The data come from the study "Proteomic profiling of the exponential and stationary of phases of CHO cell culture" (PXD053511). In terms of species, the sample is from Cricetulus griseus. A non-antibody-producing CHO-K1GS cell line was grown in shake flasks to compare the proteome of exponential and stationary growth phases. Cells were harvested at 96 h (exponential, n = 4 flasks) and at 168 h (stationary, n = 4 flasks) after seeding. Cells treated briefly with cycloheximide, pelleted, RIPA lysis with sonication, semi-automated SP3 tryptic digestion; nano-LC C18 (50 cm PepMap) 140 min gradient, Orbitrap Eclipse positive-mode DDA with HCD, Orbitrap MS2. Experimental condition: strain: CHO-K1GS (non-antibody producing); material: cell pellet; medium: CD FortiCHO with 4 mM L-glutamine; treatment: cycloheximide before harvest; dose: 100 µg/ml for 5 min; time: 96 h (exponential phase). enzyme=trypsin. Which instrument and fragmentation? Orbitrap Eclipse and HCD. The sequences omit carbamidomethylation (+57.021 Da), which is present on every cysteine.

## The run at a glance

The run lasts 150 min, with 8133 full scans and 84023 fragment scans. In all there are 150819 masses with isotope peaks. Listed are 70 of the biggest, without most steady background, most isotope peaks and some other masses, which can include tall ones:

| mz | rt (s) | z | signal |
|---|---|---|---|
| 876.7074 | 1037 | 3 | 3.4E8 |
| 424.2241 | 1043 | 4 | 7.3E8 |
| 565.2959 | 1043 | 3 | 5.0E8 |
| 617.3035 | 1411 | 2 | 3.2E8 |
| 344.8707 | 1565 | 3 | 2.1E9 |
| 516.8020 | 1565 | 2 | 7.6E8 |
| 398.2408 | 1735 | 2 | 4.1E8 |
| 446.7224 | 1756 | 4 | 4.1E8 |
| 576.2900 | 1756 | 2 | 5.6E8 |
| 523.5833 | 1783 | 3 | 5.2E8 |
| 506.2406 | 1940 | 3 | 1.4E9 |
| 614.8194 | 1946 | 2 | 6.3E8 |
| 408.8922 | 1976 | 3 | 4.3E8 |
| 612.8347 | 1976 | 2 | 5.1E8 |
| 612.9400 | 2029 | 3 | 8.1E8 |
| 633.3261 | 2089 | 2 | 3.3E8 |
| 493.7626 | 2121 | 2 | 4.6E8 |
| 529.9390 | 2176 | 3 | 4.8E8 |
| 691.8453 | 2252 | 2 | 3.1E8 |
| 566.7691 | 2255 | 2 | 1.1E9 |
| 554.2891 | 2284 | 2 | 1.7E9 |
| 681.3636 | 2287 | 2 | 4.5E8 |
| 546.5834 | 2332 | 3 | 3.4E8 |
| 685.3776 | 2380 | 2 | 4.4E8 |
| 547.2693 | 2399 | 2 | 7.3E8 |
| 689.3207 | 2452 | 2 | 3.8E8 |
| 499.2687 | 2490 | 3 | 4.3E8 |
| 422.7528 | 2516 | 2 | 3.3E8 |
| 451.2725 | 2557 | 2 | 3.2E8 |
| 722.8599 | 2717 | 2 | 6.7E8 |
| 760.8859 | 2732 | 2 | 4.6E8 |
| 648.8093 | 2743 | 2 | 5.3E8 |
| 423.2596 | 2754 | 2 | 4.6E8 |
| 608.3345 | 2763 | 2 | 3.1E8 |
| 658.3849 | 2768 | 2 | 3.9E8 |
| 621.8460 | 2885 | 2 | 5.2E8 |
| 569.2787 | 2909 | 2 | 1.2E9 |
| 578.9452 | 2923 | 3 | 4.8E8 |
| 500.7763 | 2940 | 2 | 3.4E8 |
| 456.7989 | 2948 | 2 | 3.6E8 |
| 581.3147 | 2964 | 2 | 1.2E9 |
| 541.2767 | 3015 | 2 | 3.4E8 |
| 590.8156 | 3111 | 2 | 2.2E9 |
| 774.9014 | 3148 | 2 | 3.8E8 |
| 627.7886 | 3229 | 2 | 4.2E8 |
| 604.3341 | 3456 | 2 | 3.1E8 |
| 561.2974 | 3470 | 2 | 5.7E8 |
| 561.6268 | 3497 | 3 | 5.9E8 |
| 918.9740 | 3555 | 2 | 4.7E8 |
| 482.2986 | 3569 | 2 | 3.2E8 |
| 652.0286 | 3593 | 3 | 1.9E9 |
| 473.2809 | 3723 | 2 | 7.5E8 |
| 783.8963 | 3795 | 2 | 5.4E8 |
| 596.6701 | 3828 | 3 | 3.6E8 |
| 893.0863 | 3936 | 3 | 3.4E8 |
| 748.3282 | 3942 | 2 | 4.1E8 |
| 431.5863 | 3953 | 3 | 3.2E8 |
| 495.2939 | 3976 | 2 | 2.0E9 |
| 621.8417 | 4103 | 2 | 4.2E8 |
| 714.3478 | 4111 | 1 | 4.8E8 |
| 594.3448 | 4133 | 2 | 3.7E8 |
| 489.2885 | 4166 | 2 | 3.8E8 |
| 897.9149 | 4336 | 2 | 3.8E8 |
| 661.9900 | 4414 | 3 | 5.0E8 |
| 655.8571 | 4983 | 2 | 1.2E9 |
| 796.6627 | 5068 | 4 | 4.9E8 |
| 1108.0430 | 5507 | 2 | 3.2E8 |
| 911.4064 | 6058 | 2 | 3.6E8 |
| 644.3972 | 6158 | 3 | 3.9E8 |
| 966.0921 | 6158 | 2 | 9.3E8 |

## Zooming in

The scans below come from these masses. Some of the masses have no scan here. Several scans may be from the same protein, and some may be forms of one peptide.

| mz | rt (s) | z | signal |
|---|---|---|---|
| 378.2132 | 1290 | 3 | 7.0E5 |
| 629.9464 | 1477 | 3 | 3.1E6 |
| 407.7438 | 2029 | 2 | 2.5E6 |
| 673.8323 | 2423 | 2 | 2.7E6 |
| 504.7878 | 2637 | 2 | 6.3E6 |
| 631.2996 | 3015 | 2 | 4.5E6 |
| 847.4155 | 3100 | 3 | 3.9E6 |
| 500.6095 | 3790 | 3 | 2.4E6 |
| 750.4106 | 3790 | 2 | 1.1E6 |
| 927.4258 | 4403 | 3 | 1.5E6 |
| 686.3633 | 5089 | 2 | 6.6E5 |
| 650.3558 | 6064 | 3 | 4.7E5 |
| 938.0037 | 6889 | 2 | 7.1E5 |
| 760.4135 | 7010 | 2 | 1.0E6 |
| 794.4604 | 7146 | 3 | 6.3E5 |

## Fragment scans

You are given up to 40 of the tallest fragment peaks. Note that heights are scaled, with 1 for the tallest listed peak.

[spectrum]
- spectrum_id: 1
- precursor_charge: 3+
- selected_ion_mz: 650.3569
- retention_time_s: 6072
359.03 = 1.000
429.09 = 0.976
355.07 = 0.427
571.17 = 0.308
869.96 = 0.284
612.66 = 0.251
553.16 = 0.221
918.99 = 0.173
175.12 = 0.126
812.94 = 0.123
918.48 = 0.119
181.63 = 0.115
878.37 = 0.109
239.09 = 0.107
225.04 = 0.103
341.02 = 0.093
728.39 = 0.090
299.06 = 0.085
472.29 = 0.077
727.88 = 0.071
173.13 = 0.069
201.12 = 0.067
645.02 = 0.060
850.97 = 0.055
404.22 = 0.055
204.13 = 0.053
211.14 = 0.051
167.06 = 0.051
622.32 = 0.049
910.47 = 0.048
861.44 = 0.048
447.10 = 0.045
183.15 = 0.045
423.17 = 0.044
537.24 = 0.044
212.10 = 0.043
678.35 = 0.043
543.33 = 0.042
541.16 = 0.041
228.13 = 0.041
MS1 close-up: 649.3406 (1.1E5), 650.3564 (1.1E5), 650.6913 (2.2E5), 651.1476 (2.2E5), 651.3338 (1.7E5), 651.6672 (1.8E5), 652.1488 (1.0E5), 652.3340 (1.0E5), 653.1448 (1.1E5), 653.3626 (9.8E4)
Peak assignments: none
Hits: unassigned

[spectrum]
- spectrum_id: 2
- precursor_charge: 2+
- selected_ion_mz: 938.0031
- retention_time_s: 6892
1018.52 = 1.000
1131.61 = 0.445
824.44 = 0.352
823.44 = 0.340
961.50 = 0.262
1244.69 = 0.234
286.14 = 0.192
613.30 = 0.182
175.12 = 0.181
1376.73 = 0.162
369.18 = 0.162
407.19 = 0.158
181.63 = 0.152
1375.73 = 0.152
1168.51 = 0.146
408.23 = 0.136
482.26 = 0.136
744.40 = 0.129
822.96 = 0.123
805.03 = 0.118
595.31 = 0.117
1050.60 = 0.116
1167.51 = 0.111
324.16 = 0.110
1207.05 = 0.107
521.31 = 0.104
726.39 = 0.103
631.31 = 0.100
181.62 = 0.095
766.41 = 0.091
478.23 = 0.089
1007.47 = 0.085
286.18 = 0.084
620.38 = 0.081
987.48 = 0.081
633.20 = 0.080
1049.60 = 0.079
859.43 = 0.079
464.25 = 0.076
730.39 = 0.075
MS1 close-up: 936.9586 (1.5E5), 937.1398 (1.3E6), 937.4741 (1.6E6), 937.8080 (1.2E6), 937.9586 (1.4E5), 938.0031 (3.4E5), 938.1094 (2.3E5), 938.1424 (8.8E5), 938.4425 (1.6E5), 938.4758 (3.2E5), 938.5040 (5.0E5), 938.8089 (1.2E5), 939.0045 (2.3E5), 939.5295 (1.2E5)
Peak assignments: 408.23 y3 | 521.31 y4 | 620.38 y5 | 961.50 y8 | 1018.52 y9 | 1131.61 y10 | 1244.69 y11 | 1375.73 y12 | 631.31 b6 | 744.40 b7 | 369.18 b4-H2O | 482.26 b5-H2O | 613.30 b6-H2O | 726.39 b7-H2O | 1376.73 y12 iso1
Hits:
  EGLSLMLIGPEDVINFK	99%

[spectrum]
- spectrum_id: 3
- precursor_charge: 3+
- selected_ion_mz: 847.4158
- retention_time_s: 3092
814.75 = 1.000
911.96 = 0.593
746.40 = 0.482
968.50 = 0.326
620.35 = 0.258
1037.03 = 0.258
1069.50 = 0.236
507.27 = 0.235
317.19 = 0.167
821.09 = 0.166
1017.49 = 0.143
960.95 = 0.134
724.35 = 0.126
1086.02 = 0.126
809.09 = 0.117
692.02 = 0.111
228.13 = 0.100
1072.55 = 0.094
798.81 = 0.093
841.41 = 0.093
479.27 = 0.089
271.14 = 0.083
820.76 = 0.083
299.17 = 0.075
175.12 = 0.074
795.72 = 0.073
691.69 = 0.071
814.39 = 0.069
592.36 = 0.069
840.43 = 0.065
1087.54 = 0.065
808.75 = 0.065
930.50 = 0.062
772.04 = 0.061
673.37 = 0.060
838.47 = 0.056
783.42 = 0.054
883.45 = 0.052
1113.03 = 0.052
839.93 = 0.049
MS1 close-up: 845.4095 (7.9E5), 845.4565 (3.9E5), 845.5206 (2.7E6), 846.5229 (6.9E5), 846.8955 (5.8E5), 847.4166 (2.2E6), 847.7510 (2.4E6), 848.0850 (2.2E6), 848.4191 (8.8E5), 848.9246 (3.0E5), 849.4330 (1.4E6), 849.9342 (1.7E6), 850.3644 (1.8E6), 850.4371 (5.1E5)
Peak assignments: 175.12 y1 | 317.19 y3 | 673.37 y6 | 930.50 y9 | 960.95 y18++ | 1017.49 y19++ | 1086.02 y20++ | 814.39 y24+++ | 228.13 b3 | 299.17 b4 | 507.27 b6 | 620.35 b7 | 839.93 y16-H2O++ | 840.43 y16-NH3++ | 883.45 y17-H3PO4++ | 911.96 y18-H3PO4++ | 968.50 y19-H3PO4++ | 1037.03 y20-H3PO4++ | 1072.55 y21-H3PO4++ | 1113.03 y21-NH3++ | 746.40 b9-H3PO4 | 479.27 a6 | 592.36 a7 | 814.75 precursor-H3PO4+++ | 841.41 precursor-H2O+++ | 271.14 internal-GAAA
Hits:
  VGAAAHLGS(+79.97)PPREGTESAVLQDAAR	35%
  VGAAAHLGSPPREGT(+79.97)ESAVLQDAAR	25%
  VGAAAHLGSPPREGTES(+79.97)AVLQDAAR	5%
  other	35%
Localization is not certain.

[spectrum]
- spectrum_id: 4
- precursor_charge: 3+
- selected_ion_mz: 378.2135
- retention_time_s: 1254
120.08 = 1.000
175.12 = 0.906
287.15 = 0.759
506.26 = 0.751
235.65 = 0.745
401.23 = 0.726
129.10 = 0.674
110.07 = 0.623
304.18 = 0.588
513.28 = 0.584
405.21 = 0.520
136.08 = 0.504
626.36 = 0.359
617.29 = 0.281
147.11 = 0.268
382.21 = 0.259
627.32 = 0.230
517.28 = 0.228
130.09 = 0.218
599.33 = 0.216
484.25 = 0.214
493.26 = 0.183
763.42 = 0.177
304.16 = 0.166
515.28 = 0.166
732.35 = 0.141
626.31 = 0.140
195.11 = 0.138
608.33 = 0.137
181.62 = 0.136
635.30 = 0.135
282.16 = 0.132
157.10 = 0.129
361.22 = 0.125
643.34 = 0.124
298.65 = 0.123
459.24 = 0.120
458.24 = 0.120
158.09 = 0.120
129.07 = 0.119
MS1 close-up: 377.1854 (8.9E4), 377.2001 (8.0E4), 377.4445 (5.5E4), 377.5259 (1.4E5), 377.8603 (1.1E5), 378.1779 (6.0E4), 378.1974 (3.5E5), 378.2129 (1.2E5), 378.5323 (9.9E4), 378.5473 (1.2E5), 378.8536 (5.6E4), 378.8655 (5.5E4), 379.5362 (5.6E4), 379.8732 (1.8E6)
Peak assignments: 175.12 y1 | 513.28 y5 | 626.36 y6 | 763.42 y7 | 382.21 y7++ | 517.28 y11++ | 157.10 b2 | 158.09 y1-NH3 | 129.10 a2 | 110.07 imm. H
Hits:
  VGAAAHLGSPPR	99%
Another precursor seems to contribute: FRPPETTER, 3+, precursor 378.20. Ions: 304.16 y2 | 304.18 b2 | 401.23 b3 | 405.21 y3 | 506.26 y4 | 627.32 b5 | 635.30 y5 | 732.35 y6

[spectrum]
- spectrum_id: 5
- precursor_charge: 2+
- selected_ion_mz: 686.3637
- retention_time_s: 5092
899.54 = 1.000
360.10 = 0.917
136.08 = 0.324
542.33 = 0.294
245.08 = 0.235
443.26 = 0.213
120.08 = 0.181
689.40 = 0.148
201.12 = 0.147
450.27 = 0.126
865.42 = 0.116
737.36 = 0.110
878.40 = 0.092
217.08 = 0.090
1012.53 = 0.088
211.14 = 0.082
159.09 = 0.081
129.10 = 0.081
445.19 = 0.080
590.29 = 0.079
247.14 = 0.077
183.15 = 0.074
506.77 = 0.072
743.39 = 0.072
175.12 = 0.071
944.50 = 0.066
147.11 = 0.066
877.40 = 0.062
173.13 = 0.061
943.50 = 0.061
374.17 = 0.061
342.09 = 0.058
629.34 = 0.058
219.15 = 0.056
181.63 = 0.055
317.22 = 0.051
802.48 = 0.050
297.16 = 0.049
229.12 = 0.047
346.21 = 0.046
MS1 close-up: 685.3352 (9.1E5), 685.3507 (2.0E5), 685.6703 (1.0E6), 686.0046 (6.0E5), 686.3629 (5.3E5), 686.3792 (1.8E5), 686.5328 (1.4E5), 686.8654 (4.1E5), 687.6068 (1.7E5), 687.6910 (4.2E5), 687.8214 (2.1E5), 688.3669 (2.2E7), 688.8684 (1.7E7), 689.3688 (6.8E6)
Peak assignments: 147.11 y1 | 346.21 y3 | 542.33 y5 | 689.40 y6 | 802.48 y7 | 899.54 y8 | 450.27 y8++ | 245.08 b2 | 360.10 b3 | 129.10 y1-H2O | 201.12 y2-NH3 | 342.09 b3-H2O | 217.08 a2 | 183.15 internal-IP-CO | 211.14 internal-IP | 229.12 internal-DI | 120.08 imm. F
Hits:
  DEDIPLFPVQAK	99%
Another precursor seems to contribute: QELYVEDYASINWPAQK, 3+, precursor 685.34. Ions: 443.26 y4 | 629.34 y5 | 743.39 y6 | 877.40 b7 | 943.50 y8

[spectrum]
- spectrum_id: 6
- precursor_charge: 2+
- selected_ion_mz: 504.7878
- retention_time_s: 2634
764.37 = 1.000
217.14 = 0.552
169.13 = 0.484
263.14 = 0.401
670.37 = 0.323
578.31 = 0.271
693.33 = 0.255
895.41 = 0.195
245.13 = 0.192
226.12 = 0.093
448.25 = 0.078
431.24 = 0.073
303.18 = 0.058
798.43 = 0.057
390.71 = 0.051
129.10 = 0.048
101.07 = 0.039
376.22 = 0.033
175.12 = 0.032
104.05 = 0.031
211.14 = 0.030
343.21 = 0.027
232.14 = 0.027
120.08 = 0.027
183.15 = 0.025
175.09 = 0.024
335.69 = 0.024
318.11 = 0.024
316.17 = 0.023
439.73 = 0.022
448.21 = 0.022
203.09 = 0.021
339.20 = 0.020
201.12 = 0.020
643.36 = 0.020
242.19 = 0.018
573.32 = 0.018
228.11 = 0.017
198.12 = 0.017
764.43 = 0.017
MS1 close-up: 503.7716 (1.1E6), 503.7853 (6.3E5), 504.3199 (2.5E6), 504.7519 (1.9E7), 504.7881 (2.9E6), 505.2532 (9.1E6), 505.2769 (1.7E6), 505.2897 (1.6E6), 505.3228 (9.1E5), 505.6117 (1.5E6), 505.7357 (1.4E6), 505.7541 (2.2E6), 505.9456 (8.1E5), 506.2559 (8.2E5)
Peak assignments: 175.12 y1 | 343.21 y3 | 573.32 y5 | 670.37 y6 | 335.69 y6++ | 798.43 y7 | 448.25 y8++ | 211.14 b2 | 339.20 b3 | 439.73 y8-NH3++ | 183.15 a2 | 101.07 imm. Q | 104.05 imm. M
Hits:
  LPQPMVAPR	90%
Another precursor seems to contribute: LMADFQAGR, 2+, precursor 504.75. Ions: 232.14 y2 | 245.13 b2 | 303.18 y3 | 316.17 b3 | 431.24 y4 | 578.31 y5 | 693.33 y6 | 764.37 y7 | 895.41 y8

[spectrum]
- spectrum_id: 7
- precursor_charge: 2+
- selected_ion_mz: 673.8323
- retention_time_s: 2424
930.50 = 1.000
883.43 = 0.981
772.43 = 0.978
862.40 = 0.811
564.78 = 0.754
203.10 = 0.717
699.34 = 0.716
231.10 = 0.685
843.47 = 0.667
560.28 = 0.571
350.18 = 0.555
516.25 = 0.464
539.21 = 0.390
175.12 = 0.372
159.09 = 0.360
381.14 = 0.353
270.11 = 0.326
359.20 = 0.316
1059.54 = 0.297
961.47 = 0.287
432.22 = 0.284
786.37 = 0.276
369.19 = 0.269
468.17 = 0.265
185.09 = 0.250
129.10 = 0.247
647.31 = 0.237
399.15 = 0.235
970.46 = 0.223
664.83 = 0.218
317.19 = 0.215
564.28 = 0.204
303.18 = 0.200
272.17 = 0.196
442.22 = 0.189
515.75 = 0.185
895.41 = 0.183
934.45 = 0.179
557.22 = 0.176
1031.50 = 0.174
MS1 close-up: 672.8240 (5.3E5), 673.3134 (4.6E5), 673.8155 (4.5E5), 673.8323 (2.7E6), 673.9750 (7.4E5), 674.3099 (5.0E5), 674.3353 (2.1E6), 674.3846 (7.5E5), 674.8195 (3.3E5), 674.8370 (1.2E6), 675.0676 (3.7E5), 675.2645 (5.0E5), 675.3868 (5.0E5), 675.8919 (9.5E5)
Peak assignments: 175.12 y1 | 317.19 y3 | 432.22 y4 | 560.28 y5 | 772.43 y7 | 843.47 y8 | 930.50 y9 | 1059.54 y10 | 270.11 b3-H2O | 399.15 b4-H2O | 557.22 b6-H2O
Hits:
  EGTESAVLQDAAR	99%

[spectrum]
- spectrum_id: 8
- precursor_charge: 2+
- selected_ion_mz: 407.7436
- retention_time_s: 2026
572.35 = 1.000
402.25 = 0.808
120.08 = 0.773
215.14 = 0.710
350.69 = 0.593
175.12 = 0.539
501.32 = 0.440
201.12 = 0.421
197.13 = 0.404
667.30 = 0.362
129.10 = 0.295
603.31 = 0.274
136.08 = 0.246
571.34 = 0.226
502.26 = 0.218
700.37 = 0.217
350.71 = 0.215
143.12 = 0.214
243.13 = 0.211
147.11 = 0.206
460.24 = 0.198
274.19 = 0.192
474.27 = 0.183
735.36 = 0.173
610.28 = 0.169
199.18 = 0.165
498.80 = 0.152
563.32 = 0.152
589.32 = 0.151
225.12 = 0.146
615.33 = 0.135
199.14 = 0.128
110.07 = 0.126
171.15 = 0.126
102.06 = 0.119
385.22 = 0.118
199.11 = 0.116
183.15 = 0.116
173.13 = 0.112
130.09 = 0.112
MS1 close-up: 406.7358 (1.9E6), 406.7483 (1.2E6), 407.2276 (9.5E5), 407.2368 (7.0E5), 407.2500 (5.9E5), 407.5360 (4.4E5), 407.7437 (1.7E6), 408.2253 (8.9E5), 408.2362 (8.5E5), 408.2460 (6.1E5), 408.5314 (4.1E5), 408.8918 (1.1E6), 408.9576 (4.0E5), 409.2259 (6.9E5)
Peak assignments: 175.12 y1 | 274.19 y2 | 402.25 y3 | 501.32 y4 | 572.35 y5 | 243.13 b2 | 385.22 y3-NH3 | 225.12 b2-H2O | 102.06 a1 | 215.14 a2
Hits:
  ELAVQVR	99%

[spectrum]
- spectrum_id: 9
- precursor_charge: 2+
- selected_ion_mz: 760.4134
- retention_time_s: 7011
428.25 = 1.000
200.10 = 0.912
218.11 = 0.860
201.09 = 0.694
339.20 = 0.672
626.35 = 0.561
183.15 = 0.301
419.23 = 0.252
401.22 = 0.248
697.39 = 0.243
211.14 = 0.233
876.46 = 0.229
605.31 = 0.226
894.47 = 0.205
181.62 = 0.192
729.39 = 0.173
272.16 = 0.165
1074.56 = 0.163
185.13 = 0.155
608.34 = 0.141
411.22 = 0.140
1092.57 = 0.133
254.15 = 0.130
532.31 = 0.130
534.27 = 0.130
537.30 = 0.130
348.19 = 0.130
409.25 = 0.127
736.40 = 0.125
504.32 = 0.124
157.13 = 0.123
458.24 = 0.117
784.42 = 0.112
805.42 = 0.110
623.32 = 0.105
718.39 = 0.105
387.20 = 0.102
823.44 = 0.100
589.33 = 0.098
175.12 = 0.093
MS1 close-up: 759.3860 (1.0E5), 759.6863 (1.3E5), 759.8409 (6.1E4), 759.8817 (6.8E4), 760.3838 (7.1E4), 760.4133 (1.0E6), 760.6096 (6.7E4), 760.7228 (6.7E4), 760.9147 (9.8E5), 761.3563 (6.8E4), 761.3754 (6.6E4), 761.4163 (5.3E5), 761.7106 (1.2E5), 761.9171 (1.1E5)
Peak assignments: 218.11 y2 | 428.25 y4 | 626.35 y6 | 697.39 y7 | 784.42 y8 | 185.13 b2 | 272.16 b3 | 419.23 b4 | 532.31 b5 | 589.33 b6 | 736.40 b7 | 823.44 b8 | 894.47 b9 | 1092.57 b11 | 200.10 y2-H2O | 201.09 y2-NH3 | 411.22 y4-NH3 | 608.34 y6-H2O | 254.15 b3-H2O | 401.22 b4-H2O | 718.39 b7-H2O | 805.42 b8-H2O | 876.46 b9-H2O | 1074.56 b11-H2O | 157.13 a2 | 504.32 a5 | 183.15 internal-PI-CO | 211.14 internal-PI | 339.20 internal-PIQ | 348.19 internal-LSF | 409.25 internal-PTPI | 537.30 internal-PTPIQ
Hits:
  ALSFLGFSAPTPIQA	99%

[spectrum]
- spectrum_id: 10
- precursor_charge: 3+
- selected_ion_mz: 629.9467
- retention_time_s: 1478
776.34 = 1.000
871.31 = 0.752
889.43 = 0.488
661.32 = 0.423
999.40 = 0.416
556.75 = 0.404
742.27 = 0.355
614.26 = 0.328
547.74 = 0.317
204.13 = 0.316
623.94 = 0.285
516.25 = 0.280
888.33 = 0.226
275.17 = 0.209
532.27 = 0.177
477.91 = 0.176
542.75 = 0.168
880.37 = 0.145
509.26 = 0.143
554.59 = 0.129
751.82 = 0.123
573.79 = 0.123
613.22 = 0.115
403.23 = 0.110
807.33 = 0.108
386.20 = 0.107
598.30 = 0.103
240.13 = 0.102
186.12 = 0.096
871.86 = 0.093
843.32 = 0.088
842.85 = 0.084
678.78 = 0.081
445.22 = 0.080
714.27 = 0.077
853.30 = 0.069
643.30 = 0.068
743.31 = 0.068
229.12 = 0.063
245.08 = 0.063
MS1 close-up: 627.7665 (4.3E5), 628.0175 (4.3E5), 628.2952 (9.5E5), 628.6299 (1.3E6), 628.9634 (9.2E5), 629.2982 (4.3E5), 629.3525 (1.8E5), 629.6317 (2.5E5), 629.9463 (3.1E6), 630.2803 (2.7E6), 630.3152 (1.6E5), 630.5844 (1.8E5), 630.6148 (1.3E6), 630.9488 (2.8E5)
Peak assignments: 204.13 y2 | 275.17 y3 | 403.23 y4 | 532.27 y5 | 661.32 y6 | 776.34 y7 | 889.43 y8 | 445.22 y8++ | 509.26 y9++ | 573.79 y10++ | 516.25 y13+++ | 554.59 y14+++ | 613.22 b5 | 742.27 b6 | 871.31 b7 | 999.40 b8 | 556.75 b9++ | 614.26 b10++ | 678.78 b11++ | 743.31 b12++ | 807.33 b13++ | 842.85 b14++ | 186.12 y2-H2O | 386.20 y4-NH3 | 643.30 y6-H2O | 853.30 b7-H2O | 547.74 b9-H2O++ | 714.27 a6 | 843.32 a7 | 623.94 precursor-H2O+++ | 229.12 internal-LD | 245.08 internal-DE
Hits:
  (-17.03)-QDDDREEKLDEEQAGK	98%

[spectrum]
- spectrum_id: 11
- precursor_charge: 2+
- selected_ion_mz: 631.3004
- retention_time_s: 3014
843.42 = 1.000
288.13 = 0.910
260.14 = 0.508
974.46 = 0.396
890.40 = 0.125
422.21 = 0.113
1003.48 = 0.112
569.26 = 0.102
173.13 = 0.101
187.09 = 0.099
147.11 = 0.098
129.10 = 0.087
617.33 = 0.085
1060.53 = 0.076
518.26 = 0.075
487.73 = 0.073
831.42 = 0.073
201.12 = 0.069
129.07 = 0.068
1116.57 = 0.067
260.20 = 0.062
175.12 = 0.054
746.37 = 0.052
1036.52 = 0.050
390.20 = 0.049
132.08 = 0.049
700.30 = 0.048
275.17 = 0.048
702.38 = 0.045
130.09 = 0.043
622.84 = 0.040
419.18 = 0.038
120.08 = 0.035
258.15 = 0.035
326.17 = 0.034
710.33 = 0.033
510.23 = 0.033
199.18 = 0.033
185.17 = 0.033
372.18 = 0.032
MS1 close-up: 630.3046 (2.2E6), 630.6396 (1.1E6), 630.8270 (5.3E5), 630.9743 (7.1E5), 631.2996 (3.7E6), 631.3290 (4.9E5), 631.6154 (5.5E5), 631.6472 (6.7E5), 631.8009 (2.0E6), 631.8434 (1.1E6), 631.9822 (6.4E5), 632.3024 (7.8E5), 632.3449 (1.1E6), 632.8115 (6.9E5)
Peak assignments: 147.11 y1 | 275.17 y2 | 390.20 y3 | 518.26 y4 | 617.33 y5 | 746.37 y6 | 843.42 y7 | 422.21 y7++ | 974.46 y8 | 487.73 y8++ | 288.13 b2 | 419.18 b3 | 129.10 y1-H2O | 130.09 y1-NH3 | 258.15 y2-NH3 | 260.14 a2 | 326.17 internal-PEV | 569.26 internal-PEVQD
Hits:
  TWMPEVQDQK	99%

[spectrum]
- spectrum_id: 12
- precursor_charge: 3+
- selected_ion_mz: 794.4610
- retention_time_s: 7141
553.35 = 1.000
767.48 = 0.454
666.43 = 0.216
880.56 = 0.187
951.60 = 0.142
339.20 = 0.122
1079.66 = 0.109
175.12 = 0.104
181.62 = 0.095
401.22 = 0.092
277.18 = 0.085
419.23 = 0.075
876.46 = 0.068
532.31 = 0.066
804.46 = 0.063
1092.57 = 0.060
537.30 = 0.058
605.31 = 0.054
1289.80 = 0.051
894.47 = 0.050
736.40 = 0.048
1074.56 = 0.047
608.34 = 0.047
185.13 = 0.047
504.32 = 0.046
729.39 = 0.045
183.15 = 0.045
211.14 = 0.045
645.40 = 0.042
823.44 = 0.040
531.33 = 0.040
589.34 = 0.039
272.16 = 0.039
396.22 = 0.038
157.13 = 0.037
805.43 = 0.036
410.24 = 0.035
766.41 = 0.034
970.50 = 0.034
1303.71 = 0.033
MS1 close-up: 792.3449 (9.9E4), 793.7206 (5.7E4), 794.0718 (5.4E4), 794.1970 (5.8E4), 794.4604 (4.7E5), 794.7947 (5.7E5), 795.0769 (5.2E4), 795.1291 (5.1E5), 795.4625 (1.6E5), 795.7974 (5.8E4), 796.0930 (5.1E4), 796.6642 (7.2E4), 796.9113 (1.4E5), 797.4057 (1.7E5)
Compared with scan 9, the neutral mass is about 861.55 Da heavier. Recurring here: that scan's b3, b4, b5, b6, b7, b8, b9 and b11. Moved by the same mass: scan 9's y2 to 1079.66 (y10 here), y4 to 1289.80 (y12 here).
Peak assignments: 175.12 y1 | 553.35 y5 | 277.18 y5++ | 666.43 y6 | 767.48 y7 | 880.56 y8 | 951.60 y9 | 1079.66 y10 | 1289.80 y12 | 645.40 y12++ | 185.13 b2 | 272.16 b3 | 419.23 b4 | 532.31 b5 | 589.34 b6 | 736.40 b7 | 823.44 b8 | 894.47 b9 | 1092.57 b11 | 531.33 y10-H2O++ | 401.22 b4-H2O | 805.43 b8-H2O | 876.46 b9-H2O | 1074.56 b11-H2O | 157.13 a2 | 504.32 a5 | 183.15 internal-PI-CO | 211.14 internal-PI | 339.20 internal-PIQ | 410.24 internal-PIQA | 537.30 internal-PTPIQ | 608.34 internal-PTPIQA
Hits:
  ALSFLGFSAPTPIQALTLPPAIR	99%

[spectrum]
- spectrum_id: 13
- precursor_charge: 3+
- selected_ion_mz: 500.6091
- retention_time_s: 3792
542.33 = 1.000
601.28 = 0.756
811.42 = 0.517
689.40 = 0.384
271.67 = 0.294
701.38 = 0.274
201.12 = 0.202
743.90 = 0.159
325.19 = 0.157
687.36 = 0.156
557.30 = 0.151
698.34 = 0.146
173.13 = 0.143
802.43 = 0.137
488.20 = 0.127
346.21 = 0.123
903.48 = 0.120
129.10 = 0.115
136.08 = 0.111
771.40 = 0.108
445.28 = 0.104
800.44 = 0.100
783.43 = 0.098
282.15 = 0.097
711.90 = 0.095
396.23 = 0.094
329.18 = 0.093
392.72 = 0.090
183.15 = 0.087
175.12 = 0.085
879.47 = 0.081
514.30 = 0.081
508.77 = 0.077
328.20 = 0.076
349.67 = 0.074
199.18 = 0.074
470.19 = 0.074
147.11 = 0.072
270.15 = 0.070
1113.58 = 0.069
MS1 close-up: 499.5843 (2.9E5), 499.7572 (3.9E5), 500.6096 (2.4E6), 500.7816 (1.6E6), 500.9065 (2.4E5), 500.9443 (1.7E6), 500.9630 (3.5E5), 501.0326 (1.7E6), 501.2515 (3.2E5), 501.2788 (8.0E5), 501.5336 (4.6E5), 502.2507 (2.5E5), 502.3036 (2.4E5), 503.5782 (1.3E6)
Relative to scan 5, this peptide measures about 128.09 Da heavier. The peaks in common include scan 5's y1, y3, y5 and y6. Shifted by that mass: that scan's b3 to 488.20 (b4 here).
Peak assignments: 147.11 y1 | 346.21 y3 | 445.28 y4 | 542.33 y5 | 271.67 y5++ | 689.40 y6 | 488.20 b4 | 601.28 b5 | 698.34 b6 | 349.67 b6++ | 811.42 b7 | 129.10 y1-H2O | 201.12 y2-NH3 | 328.20 y3-H2O | 329.18 y3-NH3 | 470.19 b4-H2O | 783.43 a7 | 325.19 internal-PVQ | 396.23 internal-PVQA
Hits:
  KDEDIPLFPVQAK	99%

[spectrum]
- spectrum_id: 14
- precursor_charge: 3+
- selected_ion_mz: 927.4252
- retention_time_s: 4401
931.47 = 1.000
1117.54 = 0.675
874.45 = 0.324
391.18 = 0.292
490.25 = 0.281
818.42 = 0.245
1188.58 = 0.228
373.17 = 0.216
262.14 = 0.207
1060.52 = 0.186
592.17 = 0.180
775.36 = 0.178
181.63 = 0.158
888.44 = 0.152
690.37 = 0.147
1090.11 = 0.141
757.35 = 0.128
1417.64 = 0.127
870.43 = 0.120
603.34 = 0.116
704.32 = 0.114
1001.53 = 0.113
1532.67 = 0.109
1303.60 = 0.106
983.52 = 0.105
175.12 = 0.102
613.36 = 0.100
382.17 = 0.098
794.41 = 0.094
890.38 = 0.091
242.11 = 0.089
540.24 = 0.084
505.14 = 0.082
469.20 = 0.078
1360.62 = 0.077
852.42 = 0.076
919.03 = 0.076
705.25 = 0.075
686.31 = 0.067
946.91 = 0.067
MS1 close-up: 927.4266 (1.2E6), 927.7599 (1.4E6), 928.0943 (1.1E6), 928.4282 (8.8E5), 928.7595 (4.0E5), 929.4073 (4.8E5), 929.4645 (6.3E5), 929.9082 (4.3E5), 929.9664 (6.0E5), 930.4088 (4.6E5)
Peak assignments: 262.14 y2 | 391.18 y3 | 490.25 y4 | 603.34 y5 | 690.37 y6 | 874.45 y8 | 931.47 y9 | 1060.52 y10 | 1117.54 y11 | 1188.58 y12 | 1303.60 y13 | 1360.62 y14 | 1417.64 y15 | 1532.67 y16 | 890.38 y18++ | 946.91 y19++ | 704.32 b8 | 775.36 b9 | 888.44 b10 | 1001.53 b11 | 373.17 y3-H2O | 242.11 b3-H2O | 686.31 b8-H2O | 757.35 b9-H2O | 870.43 b10-H2O | 983.52 b11-H2O
Hits:
  TSASASAQALLSCDGGDAGEGPSSLVEDK	99%

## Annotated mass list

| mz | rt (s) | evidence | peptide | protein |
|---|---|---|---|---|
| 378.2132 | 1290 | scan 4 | VGAAAHLGSPPR | Ddx24 |
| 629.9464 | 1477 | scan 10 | (-17.03)-QDDDREEKLDEEQAGK | Ddx24 |
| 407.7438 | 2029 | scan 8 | ELAVQVR | Ddx24 |
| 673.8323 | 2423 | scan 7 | EGTESAVLQDAAR | Ddx24 |
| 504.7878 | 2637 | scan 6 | LPQPMVAPR | Ddx24 |
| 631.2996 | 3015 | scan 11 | TWMPEVQDQK | Ddx24 |
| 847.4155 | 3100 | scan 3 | VGAAAHLGS(+79.97)PPREGTESAVLQDAAR (only a guess) | Ddx24, if the peptide is right |
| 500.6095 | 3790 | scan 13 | KDEDIPLFPVQAK | Ddx24 |
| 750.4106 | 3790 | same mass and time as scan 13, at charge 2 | KDEDIPLFPVQAK | Ddx24 |
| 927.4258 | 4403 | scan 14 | TSASASAQALLSCDGGDAGEGPSSLVEDK | Ddx24 |
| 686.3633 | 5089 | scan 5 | DEDIPLFPVQAK | Ddx24 |
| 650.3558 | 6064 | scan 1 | unknown | - |
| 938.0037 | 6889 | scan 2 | EGLSLMLIGPEDVINFK | Ddx24 |
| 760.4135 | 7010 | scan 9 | ALSFLGFSAPTPIQA | Ddx24 |
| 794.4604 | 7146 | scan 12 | ALSFLGFSAPTPIQALTLPPAIR | Ddx24 |

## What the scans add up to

- Scans 2, 4, 5, 6, 7, 8, 9, 10, 11, 12, 13 and 14: 12 peptides of ATP-dependent RNA helicase (Ddx24, A0A8C2LMX8). These scans cover residues 218-227, 245-267, 318-342, 351-379, 384-399, 429-435, 715-731, 739-751 and 847-855 of its 889 residues. Scan 3 may belong here too.